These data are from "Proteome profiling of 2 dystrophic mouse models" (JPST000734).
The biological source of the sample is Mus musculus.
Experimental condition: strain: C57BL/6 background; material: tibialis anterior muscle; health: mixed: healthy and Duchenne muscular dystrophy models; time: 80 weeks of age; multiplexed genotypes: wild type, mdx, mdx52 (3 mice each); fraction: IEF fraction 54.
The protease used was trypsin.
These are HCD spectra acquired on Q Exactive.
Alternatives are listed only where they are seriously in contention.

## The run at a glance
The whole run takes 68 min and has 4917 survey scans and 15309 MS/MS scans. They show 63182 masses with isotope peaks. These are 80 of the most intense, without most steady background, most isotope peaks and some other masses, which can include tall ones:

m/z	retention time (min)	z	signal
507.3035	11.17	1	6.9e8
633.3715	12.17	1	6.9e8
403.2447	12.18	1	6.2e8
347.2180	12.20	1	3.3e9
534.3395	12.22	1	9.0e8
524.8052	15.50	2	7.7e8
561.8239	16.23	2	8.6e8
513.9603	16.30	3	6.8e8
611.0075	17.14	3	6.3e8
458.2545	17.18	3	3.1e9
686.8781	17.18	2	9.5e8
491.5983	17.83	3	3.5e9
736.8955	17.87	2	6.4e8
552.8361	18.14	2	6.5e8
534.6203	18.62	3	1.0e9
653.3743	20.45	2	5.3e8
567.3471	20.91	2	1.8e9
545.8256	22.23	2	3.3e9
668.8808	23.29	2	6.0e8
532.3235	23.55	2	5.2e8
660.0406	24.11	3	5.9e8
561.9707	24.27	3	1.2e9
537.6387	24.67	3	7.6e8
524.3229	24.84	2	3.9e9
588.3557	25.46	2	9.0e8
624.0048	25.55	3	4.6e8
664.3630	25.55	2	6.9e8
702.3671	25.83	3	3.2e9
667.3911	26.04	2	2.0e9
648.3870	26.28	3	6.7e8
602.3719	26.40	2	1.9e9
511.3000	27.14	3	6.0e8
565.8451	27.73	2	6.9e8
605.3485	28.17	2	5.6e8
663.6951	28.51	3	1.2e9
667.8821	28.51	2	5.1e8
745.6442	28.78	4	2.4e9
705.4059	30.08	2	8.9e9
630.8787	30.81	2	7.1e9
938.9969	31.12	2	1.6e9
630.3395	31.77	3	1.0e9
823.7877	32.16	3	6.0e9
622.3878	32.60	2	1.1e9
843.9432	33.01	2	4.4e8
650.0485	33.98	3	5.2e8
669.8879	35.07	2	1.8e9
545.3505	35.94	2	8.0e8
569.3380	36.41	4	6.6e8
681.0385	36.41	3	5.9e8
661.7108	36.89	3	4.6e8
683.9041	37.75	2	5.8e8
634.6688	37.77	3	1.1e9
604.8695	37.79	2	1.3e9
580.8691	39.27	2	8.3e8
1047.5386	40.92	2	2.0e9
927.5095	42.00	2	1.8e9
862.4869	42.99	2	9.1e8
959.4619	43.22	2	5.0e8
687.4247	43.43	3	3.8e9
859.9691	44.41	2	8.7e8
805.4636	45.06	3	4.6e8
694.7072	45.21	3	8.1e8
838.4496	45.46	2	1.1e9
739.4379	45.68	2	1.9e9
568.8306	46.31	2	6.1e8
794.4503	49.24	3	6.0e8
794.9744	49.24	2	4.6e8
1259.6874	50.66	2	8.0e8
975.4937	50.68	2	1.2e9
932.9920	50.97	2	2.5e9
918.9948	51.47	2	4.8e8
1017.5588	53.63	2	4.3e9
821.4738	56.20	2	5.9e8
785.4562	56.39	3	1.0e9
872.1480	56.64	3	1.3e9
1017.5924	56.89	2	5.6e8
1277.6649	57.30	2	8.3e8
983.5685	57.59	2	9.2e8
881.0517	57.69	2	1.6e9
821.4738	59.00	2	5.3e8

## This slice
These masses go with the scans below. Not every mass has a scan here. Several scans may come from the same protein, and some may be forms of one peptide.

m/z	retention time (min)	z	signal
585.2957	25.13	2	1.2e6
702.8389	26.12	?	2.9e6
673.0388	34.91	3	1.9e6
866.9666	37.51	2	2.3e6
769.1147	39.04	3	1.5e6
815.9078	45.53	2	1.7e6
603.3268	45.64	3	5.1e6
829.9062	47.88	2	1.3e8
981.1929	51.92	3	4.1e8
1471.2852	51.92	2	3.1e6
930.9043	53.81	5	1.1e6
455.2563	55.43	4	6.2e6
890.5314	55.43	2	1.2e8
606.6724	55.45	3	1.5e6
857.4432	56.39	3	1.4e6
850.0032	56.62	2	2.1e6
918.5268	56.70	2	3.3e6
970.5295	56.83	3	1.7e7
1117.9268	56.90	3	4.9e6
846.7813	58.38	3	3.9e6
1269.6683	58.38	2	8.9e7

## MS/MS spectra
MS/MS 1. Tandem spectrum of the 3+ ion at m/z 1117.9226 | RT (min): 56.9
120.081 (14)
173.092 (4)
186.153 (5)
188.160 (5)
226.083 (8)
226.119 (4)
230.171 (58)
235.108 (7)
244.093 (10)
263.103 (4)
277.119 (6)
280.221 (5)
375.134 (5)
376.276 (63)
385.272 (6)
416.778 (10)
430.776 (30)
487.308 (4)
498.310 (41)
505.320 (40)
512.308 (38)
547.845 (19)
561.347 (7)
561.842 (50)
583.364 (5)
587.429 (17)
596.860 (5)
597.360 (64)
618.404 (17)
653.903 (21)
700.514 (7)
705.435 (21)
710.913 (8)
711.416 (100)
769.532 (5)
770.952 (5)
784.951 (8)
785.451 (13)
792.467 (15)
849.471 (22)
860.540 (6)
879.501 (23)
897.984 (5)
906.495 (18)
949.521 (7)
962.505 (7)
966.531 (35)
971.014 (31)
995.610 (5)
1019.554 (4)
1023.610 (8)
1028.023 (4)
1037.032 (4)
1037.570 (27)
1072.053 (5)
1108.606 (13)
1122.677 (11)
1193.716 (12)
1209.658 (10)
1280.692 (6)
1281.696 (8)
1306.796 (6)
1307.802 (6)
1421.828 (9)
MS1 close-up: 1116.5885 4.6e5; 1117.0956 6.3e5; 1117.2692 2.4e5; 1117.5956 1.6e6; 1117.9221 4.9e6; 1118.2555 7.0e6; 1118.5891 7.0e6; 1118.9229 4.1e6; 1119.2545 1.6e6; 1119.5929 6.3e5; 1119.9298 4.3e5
Leading candidate: [TMT6plex]-K[TMT6plex]LC[Carbamidomethyl]YVALDFENEMATAASSSSLEK[TMT6plex]
ID confidence: confident
Not ruled out: none found
What each peak is:
ion	m/z
y1	376.276
y2	505.320
y3	618.404
y4	705.435
y5	792.467
y6	879.501
y7	966.531
y8	1037.570
y9	1108.606
y10	1209.658
y11	1280.692
b1	587.429
b2	700.514
b3	860.540
b3^2	430.776
b4	1023.610
b4^2	512.308
b5	1122.677
b5^2	561.842
b6	1193.716
b6^2	597.360
b7	1306.796
b7^2	653.903
b8	1421.828
b8^2	711.416
b9^2	784.951
b10^2	849.471
b11^2	906.495
b12^2	971.014
b14^2	1072.053
y2-18	487.308
y8-18	1019.554
b11-17^2	897.984
b12-17^2	962.505
b13-17^2	1028.023
a4	995.610
int(AT)	173.092
int(EN-18)	226.083
int(DF-28)	235.108
int(EN)	244.093
int(DF)	263.103
int(FE)	277.119
int(NEM)	375.134
immonium F	120.081
intact tag	230.171
b9^2+i	785.451
y11+i	1281.696
b7+i	1307.802

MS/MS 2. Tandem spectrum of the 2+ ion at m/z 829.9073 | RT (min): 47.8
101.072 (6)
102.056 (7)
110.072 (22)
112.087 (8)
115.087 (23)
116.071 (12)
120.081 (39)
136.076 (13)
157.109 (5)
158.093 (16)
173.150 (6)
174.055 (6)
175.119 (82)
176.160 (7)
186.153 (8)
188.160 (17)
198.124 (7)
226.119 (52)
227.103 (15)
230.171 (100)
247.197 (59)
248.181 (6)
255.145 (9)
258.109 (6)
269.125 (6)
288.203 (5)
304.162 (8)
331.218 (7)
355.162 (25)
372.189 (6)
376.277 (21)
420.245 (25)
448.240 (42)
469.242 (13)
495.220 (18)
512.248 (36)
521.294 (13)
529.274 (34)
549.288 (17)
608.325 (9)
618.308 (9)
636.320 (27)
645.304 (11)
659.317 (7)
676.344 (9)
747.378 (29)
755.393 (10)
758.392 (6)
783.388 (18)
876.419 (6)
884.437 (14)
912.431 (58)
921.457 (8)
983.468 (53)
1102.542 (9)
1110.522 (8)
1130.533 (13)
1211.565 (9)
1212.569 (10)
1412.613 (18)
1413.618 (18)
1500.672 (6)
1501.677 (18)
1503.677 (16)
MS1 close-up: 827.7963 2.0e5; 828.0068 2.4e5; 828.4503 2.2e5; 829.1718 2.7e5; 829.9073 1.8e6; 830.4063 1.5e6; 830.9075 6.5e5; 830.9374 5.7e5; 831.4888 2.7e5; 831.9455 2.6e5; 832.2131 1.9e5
Leading candidate: [TMT6plex]-W[Dioxidation]TSFEAFPQER
ID confidence: fairly confident
Not ruled out: none found
What each peak is:
ion	m/z
y1	175.119
y2	304.162
y4	529.274
y5	676.344
y6	747.378
y7	876.419
y8^2	512.248
y9	1110.522
y10	1211.565
b1	448.240
b2	549.288
b3	636.320
b4	783.388
b5	912.431
b6	983.468
b7	1130.533
y1-18	157.109
y1-17	158.093
y5-17	659.317
b3-18	618.308
a1	420.245
a2	521.294
a3	608.325
a4	755.393
a5	884.437
a7	1102.542
int(PQ-28)	198.124
int(PQ)	226.119
int(QE)	258.109
int(PQE)	355.162
int(FEAF)	495.220
immonium Q	101.072
immonium E	102.056
immonium R-17	112.087
immonium F	120.081
intact tag	230.171
y10+i	1212.569

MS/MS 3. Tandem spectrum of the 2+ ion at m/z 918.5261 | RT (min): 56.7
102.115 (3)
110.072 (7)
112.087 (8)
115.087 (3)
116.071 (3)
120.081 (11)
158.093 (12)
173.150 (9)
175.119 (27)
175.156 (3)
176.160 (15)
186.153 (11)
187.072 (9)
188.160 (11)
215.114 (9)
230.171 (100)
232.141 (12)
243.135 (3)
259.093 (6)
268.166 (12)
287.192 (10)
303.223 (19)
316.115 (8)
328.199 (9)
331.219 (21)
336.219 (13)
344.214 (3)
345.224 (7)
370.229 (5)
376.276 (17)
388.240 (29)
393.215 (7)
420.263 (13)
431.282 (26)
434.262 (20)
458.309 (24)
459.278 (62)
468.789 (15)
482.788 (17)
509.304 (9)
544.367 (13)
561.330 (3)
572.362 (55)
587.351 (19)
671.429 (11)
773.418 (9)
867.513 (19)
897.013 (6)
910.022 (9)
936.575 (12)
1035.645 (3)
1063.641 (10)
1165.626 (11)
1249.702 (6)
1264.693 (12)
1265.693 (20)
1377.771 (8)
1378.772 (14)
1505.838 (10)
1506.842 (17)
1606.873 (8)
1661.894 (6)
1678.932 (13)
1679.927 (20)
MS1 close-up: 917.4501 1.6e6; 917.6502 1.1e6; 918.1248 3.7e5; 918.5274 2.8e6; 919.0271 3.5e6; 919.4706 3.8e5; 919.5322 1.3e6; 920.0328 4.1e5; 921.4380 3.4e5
Leading candidate: [TMT6plex]-TGAIVD[Dehydrated]VPVGEELLGR
ID confidence: fairly confident
Not ruled out: none found
What each peak is:
ion	m/z
y1	175.119
y2	232.141
y3	345.224
y4	458.309
y5	587.351
y7	773.418
y11	1165.626
y12	1264.693
y13	1377.771
y15	1505.838
b1	331.219
b2	388.240
b3	459.278
b4	572.362
b5	671.429
b7	867.513
b9	1063.641
b11	1249.702
y1-17	158.093
y2-17	215.114
y3-17	328.199
b2-18	370.229
a1	303.223
a3	431.282
a4	544.367
a9	1035.645
precursor-17^2	910.022
int(GE)	187.072
int(EL)	243.135
int(EE)	259.093
int(GEE)	316.115
int(VD[Dehydrated]VP)	393.215
immonium R-17	112.087
intact tag	230.171
y15+i	1506.842

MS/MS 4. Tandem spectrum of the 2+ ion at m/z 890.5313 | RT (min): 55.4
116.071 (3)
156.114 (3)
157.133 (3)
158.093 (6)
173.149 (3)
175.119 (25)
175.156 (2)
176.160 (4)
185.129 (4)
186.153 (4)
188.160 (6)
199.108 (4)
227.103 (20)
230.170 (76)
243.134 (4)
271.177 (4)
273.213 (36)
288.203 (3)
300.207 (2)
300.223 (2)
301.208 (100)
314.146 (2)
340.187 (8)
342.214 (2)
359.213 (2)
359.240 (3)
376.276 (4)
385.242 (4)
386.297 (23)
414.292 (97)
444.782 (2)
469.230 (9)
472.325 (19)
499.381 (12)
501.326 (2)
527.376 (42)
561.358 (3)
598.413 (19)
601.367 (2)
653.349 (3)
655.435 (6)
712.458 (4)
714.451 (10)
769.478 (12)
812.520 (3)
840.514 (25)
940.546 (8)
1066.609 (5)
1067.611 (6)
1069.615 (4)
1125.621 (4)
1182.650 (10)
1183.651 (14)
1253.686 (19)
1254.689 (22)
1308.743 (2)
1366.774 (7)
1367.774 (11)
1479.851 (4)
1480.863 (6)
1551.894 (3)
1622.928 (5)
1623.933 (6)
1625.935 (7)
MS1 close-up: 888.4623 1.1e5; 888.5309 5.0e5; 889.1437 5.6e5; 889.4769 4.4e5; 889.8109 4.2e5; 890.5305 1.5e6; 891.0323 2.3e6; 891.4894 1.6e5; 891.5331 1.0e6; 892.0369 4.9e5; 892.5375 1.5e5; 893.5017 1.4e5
Leading candidate: [TMT6plex]-ALIAGGGAPEIELALR
ID confidence: confident
Not ruled out: none found
What each peak is:
ion	m/z
y1	175.119
y2	288.203
y3	359.240
y4	472.325
y5	601.367
y6	714.451
y8	940.546
y11	1125.621
y12	1182.650
y13	1253.686
y14	1366.774
y15	1479.851
b1	301.208
b2	414.292
b3	527.376
b4	598.413
b5	655.435
b6	712.458
b7	769.478
b8	840.514
b10	1066.609
b12	1308.743
y1-17	158.093
y2-17	271.177
y3-17	342.214
a1	273.213
a2	386.297
a3	499.381
a8	812.520
int(IA-28)	157.133
int(IA)	185.129
int(PE-28)	199.108
int(PE)	227.103
int(EI)	243.134
int(PEI)	340.187
int(PEIE)	469.230
int(PEIELA)	653.349
intact tag	230.170
b10+i	1067.611
y12+i	1183.651
y13+i	1254.689
y14+i	1367.774
y15+i	1480.863

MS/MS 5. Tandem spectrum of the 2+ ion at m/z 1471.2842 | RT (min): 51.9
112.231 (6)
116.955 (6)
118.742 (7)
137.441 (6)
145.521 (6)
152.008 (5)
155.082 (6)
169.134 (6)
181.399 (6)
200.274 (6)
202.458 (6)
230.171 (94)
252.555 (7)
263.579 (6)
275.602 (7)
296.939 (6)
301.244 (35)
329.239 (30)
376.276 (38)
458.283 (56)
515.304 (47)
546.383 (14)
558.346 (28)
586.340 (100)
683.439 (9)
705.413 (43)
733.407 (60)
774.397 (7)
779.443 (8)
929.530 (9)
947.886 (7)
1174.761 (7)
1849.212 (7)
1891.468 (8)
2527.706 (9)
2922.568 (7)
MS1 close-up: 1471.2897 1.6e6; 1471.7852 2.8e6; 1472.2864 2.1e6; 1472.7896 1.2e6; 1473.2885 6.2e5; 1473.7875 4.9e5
Leading candidate: [TMT6plex]-VEGAFPVTM[Oxidation]LPGDGVGPELM[Oxidation]HAVK[TMT6plex]
ID confidence: fairly confident
Not ruled out: none found
What each peak is:
ion	m/z
y1	376.276
y3	546.383
y4	683.439
b1	329.239
b2	458.283
b3	515.304
b4	586.340
b5	733.407
b7	929.530
a1	301.244
a4	558.346
a5	705.413
int(PG)	155.082
intact tag	230.171

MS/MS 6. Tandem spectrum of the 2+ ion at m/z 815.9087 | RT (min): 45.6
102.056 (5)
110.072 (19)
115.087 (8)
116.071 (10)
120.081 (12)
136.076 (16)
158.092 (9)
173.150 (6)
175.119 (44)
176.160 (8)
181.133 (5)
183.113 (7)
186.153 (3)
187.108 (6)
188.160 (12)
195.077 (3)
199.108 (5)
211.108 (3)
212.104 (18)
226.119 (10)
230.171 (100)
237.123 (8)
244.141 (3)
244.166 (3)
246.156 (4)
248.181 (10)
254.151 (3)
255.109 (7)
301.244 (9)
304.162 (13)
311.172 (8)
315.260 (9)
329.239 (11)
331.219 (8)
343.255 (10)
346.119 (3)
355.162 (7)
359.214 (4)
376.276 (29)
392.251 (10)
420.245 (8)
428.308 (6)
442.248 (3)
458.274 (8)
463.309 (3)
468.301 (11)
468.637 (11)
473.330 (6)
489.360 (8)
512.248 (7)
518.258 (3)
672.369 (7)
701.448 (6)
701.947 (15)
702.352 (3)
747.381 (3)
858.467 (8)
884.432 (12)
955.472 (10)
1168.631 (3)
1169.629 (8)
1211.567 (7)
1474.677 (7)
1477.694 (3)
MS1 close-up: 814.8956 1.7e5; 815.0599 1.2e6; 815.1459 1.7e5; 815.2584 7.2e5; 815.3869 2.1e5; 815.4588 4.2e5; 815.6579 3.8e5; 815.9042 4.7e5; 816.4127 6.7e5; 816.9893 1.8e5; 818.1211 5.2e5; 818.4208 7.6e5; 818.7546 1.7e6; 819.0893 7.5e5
Compared with scan 2, this peptide measures about 28.00 Da lighter. Recurring here: scan 2's y1, y2, y6, y8^2 and y10. Shifted by that mass: scan 2's b1 to 420.245, b5 to 884.432, b6 to 955.472.
Leading candidate: [TMT6plex]-W[Trp->Kynurenin]TSFEAFPQER
ID confidence: fairly confident
Not ruled out: none found
What each peak is:
ion	m/z
y1	175.119
y2	304.162
y6	747.381
y8^2	512.248
y10	1211.567
b1	420.245
b5	884.432
b6	955.472
y1-17	158.092
a1	392.251
int(PQE)	355.162
immonium E	102.056
immonium F	120.081
intact tag	230.171

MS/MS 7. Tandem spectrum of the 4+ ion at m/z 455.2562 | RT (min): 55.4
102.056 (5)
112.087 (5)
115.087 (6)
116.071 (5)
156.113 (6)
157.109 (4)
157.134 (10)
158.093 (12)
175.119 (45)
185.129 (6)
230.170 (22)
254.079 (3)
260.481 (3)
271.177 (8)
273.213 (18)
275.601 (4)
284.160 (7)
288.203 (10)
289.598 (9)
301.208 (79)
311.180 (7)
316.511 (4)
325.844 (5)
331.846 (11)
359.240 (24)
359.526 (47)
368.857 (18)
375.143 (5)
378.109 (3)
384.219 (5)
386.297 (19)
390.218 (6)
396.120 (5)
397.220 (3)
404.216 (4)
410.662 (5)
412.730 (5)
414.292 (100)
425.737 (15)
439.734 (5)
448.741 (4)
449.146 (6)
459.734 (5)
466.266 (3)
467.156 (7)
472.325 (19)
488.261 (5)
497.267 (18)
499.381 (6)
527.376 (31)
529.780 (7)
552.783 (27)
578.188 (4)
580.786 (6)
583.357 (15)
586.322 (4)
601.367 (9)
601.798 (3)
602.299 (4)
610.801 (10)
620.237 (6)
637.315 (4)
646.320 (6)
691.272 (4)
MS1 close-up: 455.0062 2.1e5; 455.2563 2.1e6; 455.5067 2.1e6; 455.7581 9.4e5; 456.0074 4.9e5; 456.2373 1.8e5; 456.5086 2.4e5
Against scan 4, this peptide measures about 37.95 Da heavier. Shared peaks include that scan's b1, b2, b3, y1, y2, y3, y4 and y5.
Leading candidate: [TMT6plex]-ALIAGGGAPEIELALR and a calcium ion in place of two protons (+37.947 Da), position not fixed by the fragments
ID confidence: fairly confident
Not ruled out: none found
What each peak is:
ion	m/z
y1	175.119
y2	288.203
y3	359.240
y4	472.325
y5	601.367
y12^2	610.801
y13^2	646.320
b1	301.208
b2	414.292
b3	527.376
y1-18	157.109
y1-17	158.093
y2-17	271.177
y5-18	583.357
y12-18^2	601.798
y13-18^2	637.315
a1	273.213
a2	386.297
a3	499.381
int(IA-28)	157.134
int(IA)	185.129
immonium E	102.056
immonium R-17	112.087
intact tag	230.170
y12-18^2+i	602.299

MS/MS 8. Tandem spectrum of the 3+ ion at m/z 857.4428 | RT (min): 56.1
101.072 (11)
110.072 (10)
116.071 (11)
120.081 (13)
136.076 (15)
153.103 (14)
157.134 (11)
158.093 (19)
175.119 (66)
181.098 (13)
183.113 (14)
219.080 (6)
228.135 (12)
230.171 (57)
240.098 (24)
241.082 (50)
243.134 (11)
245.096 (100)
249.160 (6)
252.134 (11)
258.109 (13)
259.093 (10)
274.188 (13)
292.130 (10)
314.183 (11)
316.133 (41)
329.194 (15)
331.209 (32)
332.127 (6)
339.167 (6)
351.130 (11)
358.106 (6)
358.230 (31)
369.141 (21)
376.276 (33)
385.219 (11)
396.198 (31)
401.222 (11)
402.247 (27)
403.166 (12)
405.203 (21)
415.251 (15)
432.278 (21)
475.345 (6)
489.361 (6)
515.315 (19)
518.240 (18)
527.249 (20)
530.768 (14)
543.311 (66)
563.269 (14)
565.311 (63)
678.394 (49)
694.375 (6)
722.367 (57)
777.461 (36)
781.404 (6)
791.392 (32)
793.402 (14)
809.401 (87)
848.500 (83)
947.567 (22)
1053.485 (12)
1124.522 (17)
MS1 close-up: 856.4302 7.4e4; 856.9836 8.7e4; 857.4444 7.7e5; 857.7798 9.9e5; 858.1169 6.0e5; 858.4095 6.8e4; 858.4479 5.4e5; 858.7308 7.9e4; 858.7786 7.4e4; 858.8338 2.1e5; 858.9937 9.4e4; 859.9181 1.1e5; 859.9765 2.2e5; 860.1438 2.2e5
Leading candidate: no peptide assigned

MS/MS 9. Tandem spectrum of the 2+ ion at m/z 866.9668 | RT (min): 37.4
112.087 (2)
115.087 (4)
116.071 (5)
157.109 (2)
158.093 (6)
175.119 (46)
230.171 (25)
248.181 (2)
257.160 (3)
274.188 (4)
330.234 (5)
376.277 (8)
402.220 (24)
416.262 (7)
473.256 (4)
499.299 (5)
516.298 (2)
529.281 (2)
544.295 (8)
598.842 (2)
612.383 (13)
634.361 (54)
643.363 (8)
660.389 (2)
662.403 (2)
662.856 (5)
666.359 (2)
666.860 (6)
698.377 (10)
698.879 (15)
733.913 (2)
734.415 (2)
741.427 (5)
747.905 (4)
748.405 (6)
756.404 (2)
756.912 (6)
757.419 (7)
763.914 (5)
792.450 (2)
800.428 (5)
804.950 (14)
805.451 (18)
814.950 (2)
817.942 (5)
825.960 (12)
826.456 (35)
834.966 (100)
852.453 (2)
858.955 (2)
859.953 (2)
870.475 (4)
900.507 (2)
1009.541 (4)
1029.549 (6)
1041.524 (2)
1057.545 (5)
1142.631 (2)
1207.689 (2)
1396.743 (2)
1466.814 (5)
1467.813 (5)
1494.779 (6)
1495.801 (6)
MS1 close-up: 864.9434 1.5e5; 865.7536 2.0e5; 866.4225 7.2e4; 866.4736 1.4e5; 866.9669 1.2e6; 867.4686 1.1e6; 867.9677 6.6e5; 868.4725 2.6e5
Leading candidate: [TMT6plex]-GDAAVREELM[Oxidation]AAVR
ID confidence: confident
Not ruled out: none found
What each peak is:
ion	m/z
y1	175.119
y2	274.188
y4	416.262
y12^2	666.359
b2	402.220
b3	473.256
b4	544.295
b5	643.363
b8	1057.545
b8^2	529.281
y1-18	157.109
y1-17	158.093
y2-17	257.160
y5-64	499.299
y6-64	612.383
y7-64	741.427
y8-64	870.475
y12-64^2	634.361
a4	516.298
a8	1029.549
precursor-64^2	834.966
immonium R-17	112.087
intact tag	230.171

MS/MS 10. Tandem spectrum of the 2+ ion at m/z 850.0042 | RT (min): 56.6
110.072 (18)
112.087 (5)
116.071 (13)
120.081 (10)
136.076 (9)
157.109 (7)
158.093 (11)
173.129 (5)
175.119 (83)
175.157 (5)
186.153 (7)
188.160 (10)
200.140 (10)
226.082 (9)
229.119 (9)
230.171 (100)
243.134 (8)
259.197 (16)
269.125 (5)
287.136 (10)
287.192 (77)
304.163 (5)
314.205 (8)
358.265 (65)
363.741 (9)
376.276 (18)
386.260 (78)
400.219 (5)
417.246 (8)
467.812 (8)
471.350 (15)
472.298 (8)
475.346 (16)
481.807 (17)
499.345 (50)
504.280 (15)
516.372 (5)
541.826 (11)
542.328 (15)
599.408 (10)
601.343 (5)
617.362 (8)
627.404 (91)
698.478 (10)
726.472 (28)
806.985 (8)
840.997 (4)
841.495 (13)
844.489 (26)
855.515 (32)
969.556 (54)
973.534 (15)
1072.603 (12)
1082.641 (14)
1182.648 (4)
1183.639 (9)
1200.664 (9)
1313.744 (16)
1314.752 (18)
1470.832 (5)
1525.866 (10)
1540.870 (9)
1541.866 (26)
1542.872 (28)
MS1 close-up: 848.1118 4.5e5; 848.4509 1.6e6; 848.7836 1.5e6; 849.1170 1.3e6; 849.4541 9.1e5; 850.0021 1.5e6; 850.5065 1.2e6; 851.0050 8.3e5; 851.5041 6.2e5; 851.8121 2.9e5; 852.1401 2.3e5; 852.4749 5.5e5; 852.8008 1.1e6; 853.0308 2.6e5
Leading candidate: [TMT6plex]-GVLQVENILSLER
ID confidence: confident
Not ruled out: none found
What each peak is:
ion	m/z
y1	175.119
y2	304.163
y3	417.246
y4	504.280
y5	617.362
y7	844.489
y8	973.534
y9	1072.603
y10	1200.664
y11	1313.744
b1	287.192
b2	386.260
b3	499.345
b4	627.404
b5	726.472
b6	855.515
b7	969.556
b8	1082.641
y1-18	157.109
y1-17	158.093
y2-17	287.136
y3-17	400.219
y10-18	1182.648
y10-17	1183.639
a1	259.197
a2	358.265
a3	471.350
a4	599.408
a5	698.478
precursor-18^2	840.997
precursor-17^2	841.495
int(VE)	229.119
int(LE)	243.134
int(ILS)	314.205
immonium R-17	112.087
intact tag	230.171
y11+i	1314.752

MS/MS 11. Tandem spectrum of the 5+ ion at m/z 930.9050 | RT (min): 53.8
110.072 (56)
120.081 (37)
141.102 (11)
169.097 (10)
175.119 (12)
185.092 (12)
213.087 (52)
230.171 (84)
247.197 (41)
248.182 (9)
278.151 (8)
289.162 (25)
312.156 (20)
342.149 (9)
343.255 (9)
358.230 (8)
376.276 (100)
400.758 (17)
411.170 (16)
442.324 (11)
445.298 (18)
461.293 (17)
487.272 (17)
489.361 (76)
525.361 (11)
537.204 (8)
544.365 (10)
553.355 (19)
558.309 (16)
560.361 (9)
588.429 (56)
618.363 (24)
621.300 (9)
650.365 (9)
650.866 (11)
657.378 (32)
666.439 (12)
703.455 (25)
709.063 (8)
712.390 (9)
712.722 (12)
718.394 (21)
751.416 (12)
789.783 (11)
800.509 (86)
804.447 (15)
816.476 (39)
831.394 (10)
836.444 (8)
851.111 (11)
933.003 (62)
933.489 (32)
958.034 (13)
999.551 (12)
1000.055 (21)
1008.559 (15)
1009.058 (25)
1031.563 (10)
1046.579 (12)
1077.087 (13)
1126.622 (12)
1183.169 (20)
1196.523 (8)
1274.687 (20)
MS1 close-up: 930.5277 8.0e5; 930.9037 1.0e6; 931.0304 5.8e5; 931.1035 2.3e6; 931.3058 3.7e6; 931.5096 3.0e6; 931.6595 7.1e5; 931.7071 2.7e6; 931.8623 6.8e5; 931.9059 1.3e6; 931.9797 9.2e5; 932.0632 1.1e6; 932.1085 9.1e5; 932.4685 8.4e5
Leading candidate: [TMT6plex]-QEAVFEILDK[TMT6plex]PGETHVIPYEM[Oxidation]LHVTPPM[Oxidation]SAPDVLK[TMT6plex]
ID confidence: confident
Not ruled out: none found
What each peak is:
ion	m/z
y1	376.276
y2	489.361
y3	588.429
y4	703.455
y5	800.509
y5^2	400.758
y10^2	650.365
b1	358.230
b2	487.272
b3	558.309
b4	657.378
b5	804.447
b6	933.489
b7	1046.579
b9	1274.687
b10^2	816.476
b13^2	958.034
b14^2	1008.559
b15^2	1077.087
b15^3	718.394
b16^2	1126.622
b16^3	751.416
b17^2	1183.169
y10-64^2	618.363
b14-18^2	999.551
int(AP-28)	141.102
int(AP)	169.097
int(PD-28)	185.092
int(PD)	213.087
int(PDV)	312.156
int(PPM[Oxidation])	342.149
int(PYEM[Oxidation])	537.204
int(PGETHV)	621.300
immonium H	110.072
immonium F	120.081
intact tag	230.171
y10^2+i	650.866
b14-18^2+i	1000.055
b14^2+i	1009.058

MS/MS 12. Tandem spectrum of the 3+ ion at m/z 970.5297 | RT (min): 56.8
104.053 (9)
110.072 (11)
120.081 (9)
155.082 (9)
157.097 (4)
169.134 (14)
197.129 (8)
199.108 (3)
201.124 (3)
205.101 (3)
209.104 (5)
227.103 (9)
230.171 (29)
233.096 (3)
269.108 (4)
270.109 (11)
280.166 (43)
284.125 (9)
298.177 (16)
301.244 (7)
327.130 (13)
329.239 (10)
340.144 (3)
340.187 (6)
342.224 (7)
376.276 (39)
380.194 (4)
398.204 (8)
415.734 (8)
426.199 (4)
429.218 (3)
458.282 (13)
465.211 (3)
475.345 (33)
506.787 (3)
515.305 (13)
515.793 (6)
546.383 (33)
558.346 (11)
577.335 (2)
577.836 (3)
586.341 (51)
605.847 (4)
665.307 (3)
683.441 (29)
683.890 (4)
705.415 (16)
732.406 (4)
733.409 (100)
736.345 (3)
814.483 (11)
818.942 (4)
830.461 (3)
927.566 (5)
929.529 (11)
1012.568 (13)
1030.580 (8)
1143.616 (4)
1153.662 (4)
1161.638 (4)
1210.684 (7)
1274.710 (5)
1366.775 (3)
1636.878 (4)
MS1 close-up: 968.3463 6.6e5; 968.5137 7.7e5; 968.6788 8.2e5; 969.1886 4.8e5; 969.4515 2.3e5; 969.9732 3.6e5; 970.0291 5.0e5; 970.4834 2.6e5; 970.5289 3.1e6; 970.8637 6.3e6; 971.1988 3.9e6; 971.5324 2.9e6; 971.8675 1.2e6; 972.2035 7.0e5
Against scan 5, this peptide measures about 31.99 Da lighter. Shared peaks include that scan's b2, b3, b4, b5, b7, y1, y3 and y4.
Leading candidate: [TMT6plex]-VEGAFPVTMLPGDGVGPELMHAVK[TMT6plex]
ID confidence: confident
Not ruled out: none found
What each peak is:
ion	m/z
y1	376.276
y2	475.345
y3	546.383
y4	683.441
y4^2	342.224
y5	814.483
y6	927.566
y8	1153.662
y8^2	577.335
y9	1210.684
y9^2	605.847
y11	1366.775
y11^2	683.890
b1	329.239
b2	458.282
b3	515.305
b4	586.341
b5	733.409
b6	830.461
b7	929.529
b8	1030.580
b10	1274.710
y12-18^2	732.406
b8-18	1012.568
b9-18	1143.616
a1	301.244
a4	558.346
a5	705.415
int(PG)	155.082
int(GV)	157.097
int(PV-28)	169.134
int(PV)	197.129
int(PE-28)	199.108
int(VT)	201.124
int(TM-28)	205.101
int(HA)	209.104
int(PE)	227.103
int(TM)	233.096
int(MH)	269.108
int(PGD)	270.109
int(PVT-18)	280.166
int(GPE)	284.125
int(PVT)	298.177
int(PGDG)	327.130
int(MHA)	340.144
int(PEL)	340.187
int(PGDGV)	426.199
int(PVTM)	429.218
immonium M	104.053
immonium H	110.072
immonium F	120.081
intact tag	230.171
y8^2+i	577.836

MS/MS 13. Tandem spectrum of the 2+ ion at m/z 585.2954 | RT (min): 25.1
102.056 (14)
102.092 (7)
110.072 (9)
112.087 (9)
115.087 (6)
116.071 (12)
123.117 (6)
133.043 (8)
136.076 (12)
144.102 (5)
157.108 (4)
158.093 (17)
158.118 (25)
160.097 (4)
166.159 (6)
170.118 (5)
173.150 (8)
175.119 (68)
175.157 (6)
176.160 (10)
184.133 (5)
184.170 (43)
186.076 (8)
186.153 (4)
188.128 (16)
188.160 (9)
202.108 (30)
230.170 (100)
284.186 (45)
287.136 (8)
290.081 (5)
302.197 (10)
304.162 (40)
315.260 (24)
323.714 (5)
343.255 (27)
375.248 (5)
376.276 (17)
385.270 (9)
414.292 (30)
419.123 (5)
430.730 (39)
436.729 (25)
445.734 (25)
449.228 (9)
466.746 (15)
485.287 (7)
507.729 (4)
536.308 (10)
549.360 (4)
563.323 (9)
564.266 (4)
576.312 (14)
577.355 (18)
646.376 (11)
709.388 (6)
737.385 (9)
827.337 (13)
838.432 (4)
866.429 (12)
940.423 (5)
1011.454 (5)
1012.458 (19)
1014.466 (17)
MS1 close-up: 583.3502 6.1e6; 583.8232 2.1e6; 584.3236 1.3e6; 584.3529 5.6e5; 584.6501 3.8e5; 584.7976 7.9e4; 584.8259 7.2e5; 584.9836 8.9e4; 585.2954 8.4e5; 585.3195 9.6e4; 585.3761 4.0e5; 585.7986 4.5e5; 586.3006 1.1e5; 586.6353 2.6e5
Leading candidate: [TMT6plex]-IAYC[Carbamidomethyl]EER
ID confidence: confident
Not ruled out: none found
What each peak is:
ion	m/z
y1	175.119
y2	304.162
y6	827.337
b1	343.255
b2	414.292
b3	577.355
b4	737.385
b5	866.429
y1-18	157.108
y1-17	158.093
y2-17	287.136
a1	315.260
a3	549.360
a4	709.388
a5	838.432
int(C[Carbamidomethyl]EE)	419.123
immonium E	102.056
immonium R-17	112.087
immonium C(cam)	133.043
immonium Y	136.076
intact tag	230.170

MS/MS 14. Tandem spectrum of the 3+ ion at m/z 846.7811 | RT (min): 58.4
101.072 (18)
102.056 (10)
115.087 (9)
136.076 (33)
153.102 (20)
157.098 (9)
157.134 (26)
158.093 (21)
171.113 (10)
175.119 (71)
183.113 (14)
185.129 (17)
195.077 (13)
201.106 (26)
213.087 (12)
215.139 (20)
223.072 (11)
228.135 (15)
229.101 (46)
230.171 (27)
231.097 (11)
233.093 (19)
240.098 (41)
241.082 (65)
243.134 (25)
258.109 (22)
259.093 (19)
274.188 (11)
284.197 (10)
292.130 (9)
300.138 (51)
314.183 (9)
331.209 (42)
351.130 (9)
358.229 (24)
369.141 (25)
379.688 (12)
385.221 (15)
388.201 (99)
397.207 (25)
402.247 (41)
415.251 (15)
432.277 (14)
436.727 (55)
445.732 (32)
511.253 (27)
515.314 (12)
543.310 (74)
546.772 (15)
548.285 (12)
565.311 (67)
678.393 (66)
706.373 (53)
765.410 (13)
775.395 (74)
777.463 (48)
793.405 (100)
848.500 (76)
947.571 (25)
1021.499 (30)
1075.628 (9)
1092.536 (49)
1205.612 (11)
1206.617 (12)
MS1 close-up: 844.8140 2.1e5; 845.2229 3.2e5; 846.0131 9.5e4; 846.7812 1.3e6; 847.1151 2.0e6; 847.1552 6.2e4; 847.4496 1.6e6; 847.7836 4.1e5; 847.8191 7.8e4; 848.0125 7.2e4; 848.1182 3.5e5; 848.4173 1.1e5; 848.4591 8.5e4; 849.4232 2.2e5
Leading candidate: [TMT6plex]-QGQYSPMAIEEQVAVIYAGVR
ID confidence: confident
Not ruled out: none found
What each peak is:
ion	m/z
y1	175.119
y2	274.188
y3	331.209
y4	402.247
y5	565.311
y6	678.393
y7	777.463
y8	848.500
y9	947.571
y10	1075.628
b1	358.229
b2	415.251
b3	543.310
b4	706.373
b5	793.405
b7	1021.499
b8	1092.536
b9	1205.612
y1-17	158.093
y3-17	314.183
y4-17	385.221
y5-17	548.285
b5-18	775.395
a3	515.314
a5	765.410
int(GV)	157.098
int(AI-28)	157.134
int(VA)	171.113
int(AI)	185.129
int(PM-28)	201.106
int(IE-28)	215.139
int(QV)	228.135
int(PM)	229.101
int(EE-28)	231.097
int(EQ-18)	240.098
int(EE-18)	241.082
int(IE)	243.134
int(EQ)	258.109
int(EE)	259.093
int(AVI)	284.197
int(QY)	292.130
int(PMA)	300.138
immonium Q	101.072
immonium E	102.056
immonium Y	136.076
intact tag	230.171
b9+i	1206.617

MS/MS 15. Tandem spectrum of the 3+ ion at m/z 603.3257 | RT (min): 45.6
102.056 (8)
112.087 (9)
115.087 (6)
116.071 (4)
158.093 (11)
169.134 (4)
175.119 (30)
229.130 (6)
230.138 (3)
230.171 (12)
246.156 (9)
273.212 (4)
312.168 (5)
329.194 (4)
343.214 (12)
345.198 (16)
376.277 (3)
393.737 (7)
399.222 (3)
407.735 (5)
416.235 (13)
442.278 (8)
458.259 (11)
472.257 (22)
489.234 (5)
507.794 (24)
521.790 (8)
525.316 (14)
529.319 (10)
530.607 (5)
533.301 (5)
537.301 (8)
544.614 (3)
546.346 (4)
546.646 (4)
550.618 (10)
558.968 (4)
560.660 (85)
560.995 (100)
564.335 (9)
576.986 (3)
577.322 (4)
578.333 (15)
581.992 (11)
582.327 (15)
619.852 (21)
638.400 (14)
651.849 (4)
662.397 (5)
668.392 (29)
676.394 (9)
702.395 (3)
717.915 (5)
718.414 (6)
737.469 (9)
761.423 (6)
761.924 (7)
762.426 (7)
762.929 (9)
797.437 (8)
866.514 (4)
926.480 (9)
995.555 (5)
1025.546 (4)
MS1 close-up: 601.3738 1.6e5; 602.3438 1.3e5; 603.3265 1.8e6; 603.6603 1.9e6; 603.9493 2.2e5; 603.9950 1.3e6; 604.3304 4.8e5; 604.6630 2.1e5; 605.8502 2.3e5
Leading candidate: [TMT6plex]-DALREEVLM[Oxidation]LM[Oxidation]AR
ID confidence: confident
Not ruled out: none found
What each peak is:
ion	m/z
y1	175.119
y2	246.156
b1	345.198
b2	416.235
b3	529.319
b4^2	343.214
b5^2	407.735
b6^2	472.257
b7^2	521.790
b8^2	578.333
b9^2	651.849
y1-17	158.093
y2-17	229.130
y3-64	329.194
y4-64	442.278
y6-64	702.395
b4-17	668.392
b5-17	797.437
b5-17^2	399.222
b6-17	926.480
b7-17	1025.546
precursor-64^3	581.992
immonium E	102.056
immonium R-17	112.087
intact tag	230.171
precursor-64^3+i	582.327

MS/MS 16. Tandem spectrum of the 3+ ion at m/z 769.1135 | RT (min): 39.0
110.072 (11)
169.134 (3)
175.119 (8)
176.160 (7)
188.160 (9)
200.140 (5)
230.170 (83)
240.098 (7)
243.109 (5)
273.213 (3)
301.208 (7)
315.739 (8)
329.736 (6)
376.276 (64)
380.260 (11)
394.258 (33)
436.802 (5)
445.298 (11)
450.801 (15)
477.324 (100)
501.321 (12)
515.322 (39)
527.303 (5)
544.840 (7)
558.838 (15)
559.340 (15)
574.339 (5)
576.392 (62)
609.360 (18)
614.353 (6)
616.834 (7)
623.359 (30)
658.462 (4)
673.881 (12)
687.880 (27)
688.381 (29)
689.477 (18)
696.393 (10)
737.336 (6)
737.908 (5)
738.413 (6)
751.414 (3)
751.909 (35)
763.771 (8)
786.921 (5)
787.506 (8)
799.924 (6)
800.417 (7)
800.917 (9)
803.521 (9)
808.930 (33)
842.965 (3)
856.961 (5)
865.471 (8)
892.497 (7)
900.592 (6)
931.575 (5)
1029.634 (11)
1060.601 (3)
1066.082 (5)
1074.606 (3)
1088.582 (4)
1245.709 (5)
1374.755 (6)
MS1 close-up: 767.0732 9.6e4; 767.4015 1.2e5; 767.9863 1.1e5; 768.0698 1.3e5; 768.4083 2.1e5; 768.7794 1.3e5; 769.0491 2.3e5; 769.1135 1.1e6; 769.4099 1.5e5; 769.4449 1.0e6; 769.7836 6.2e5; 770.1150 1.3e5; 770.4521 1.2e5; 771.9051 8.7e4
Leading candidate: [TMT6plex]-AK[TMT6plex]EIESEEQNLVTK[TMT6plex]
ID confidence: confident
Not ruled out: none found
What each peak is:
ion	m/z
y1	376.276
y2	477.324
y3	576.392
y4	689.477
y5	803.521
y6	931.575
b1	301.208
b2	658.462
b2^2	329.736
b3	787.506
b3^2	394.258
b4	900.592
b4^2	450.801
b5	1029.634
b5^2	515.322
b6^2	558.838
b7	1245.709
b7^2	623.359
b8	1374.755
b8^2	687.880
b9^2	751.909
b10^2	808.930
b11^2	865.471
b7-18^2	614.353
b10-18^2	799.924
b10-17^2	800.417
b11-17^2	856.961
a1	273.213
int(QN)	243.109
intact tag	230.170
b6^2+i	559.340
b8^2+i	688.381
b10-17^2+i	800.917

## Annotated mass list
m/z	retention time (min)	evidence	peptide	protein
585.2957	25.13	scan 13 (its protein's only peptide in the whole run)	[TMT6plex]-IAYC[Carbamidomethyl]EER	Selenop (rests on one peptide)
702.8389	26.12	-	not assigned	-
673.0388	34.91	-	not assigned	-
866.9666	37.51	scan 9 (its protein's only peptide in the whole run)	[TMT6plex]-GDAAVREELM[Oxidation]AAVR	Psmd6 (rests on one peptide)
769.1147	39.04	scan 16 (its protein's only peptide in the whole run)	[TMT6plex]-AK[TMT6plex]EIESEEQNLVTK[TMT6plex]	Lbr (rests on one peptide)
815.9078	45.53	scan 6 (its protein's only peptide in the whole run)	[TMT6plex]-W[Trp->Kynurenin]TSFEAFPQER	Klhl40 (rests on one peptide)
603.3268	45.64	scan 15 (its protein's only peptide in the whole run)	[TMT6plex]-DALREEVLM[Oxidation]LM[Oxidation]AR	Ptcd3 (rests on one peptide)
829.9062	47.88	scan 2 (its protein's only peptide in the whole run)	[TMT6plex]-W[Dioxidation]TSFEAFPQER	Klhl40 (rests on one peptide)
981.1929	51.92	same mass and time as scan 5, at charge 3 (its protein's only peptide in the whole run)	[TMT6plex]-VEGAFPVTM[Oxidation]LPGDGVGPELM[Oxidation]HAVK[TMT6plex]	Idh3b (rests on one peptide)
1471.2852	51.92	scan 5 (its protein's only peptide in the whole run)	[TMT6plex]-VEGAFPVTM[Oxidation]LPGDGVGPELM[Oxidation]HAVK[TMT6plex]	Idh3b (rests on one peptide)
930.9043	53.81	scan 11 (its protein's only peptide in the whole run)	[TMT6plex]-QEAVFEILDK[TMT6plex]PGETHVIPYEM[Oxidation]LHVTPPM[Oxidation]SAPDVLK[TMT6plex]	Sqor (rests on one peptide)
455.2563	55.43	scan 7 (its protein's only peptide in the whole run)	[TMT6plex]-ALIAGGGAPEIELALR with a calcium ion in place of two protons (+37.947 Da) (unlocalised)	Cct4 (rests on one peptide)
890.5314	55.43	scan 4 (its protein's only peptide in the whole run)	[TMT6plex]-ALIAGGGAPEIELALR	Cct4 (rests on one peptide)
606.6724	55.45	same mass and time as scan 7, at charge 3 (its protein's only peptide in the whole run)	[TMT6plex]-ALIAGGGAPEIELALR plus a calcium ion in place of two protons (+37.947 Da), site not determined	Cct4 (rests on one peptide)
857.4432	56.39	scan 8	not assigned	-
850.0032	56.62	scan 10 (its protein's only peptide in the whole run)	[TMT6plex]-GVLQVENILSLER	Kif13a (rests on one peptide)
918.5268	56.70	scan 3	[TMT6plex]-TGAIVD[Dehydrated]VPVGEELLGR	Atp5f1a
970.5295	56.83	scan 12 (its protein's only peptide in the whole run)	[TMT6plex]-VEGAFPVTMLPGDGVGPELMHAVK[TMT6plex]	Idh3b (rests on one peptide)
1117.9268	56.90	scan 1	[TMT6plex]-K[TMT6plex]LC[Carbamidomethyl]YVALDFENEMATAASSSSLEK[TMT6plex]	Acta1 (or a close relative)
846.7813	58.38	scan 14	[TMT6plex]-QGQYSPMAIEEQVAVIYAGVR	Atp5f1a
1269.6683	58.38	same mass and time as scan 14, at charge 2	[TMT6plex]-QGQYSPMAIEEQVAVIYAGVR	Atp5f1a

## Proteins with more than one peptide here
- Scans 3 and 14: 2 peptides of ATP synthase F(1) complex subunit alpha, mitochondrial (Atp5f1a, Q03265). These scans cover residues 134-149 and 473-493 of its 553 residues.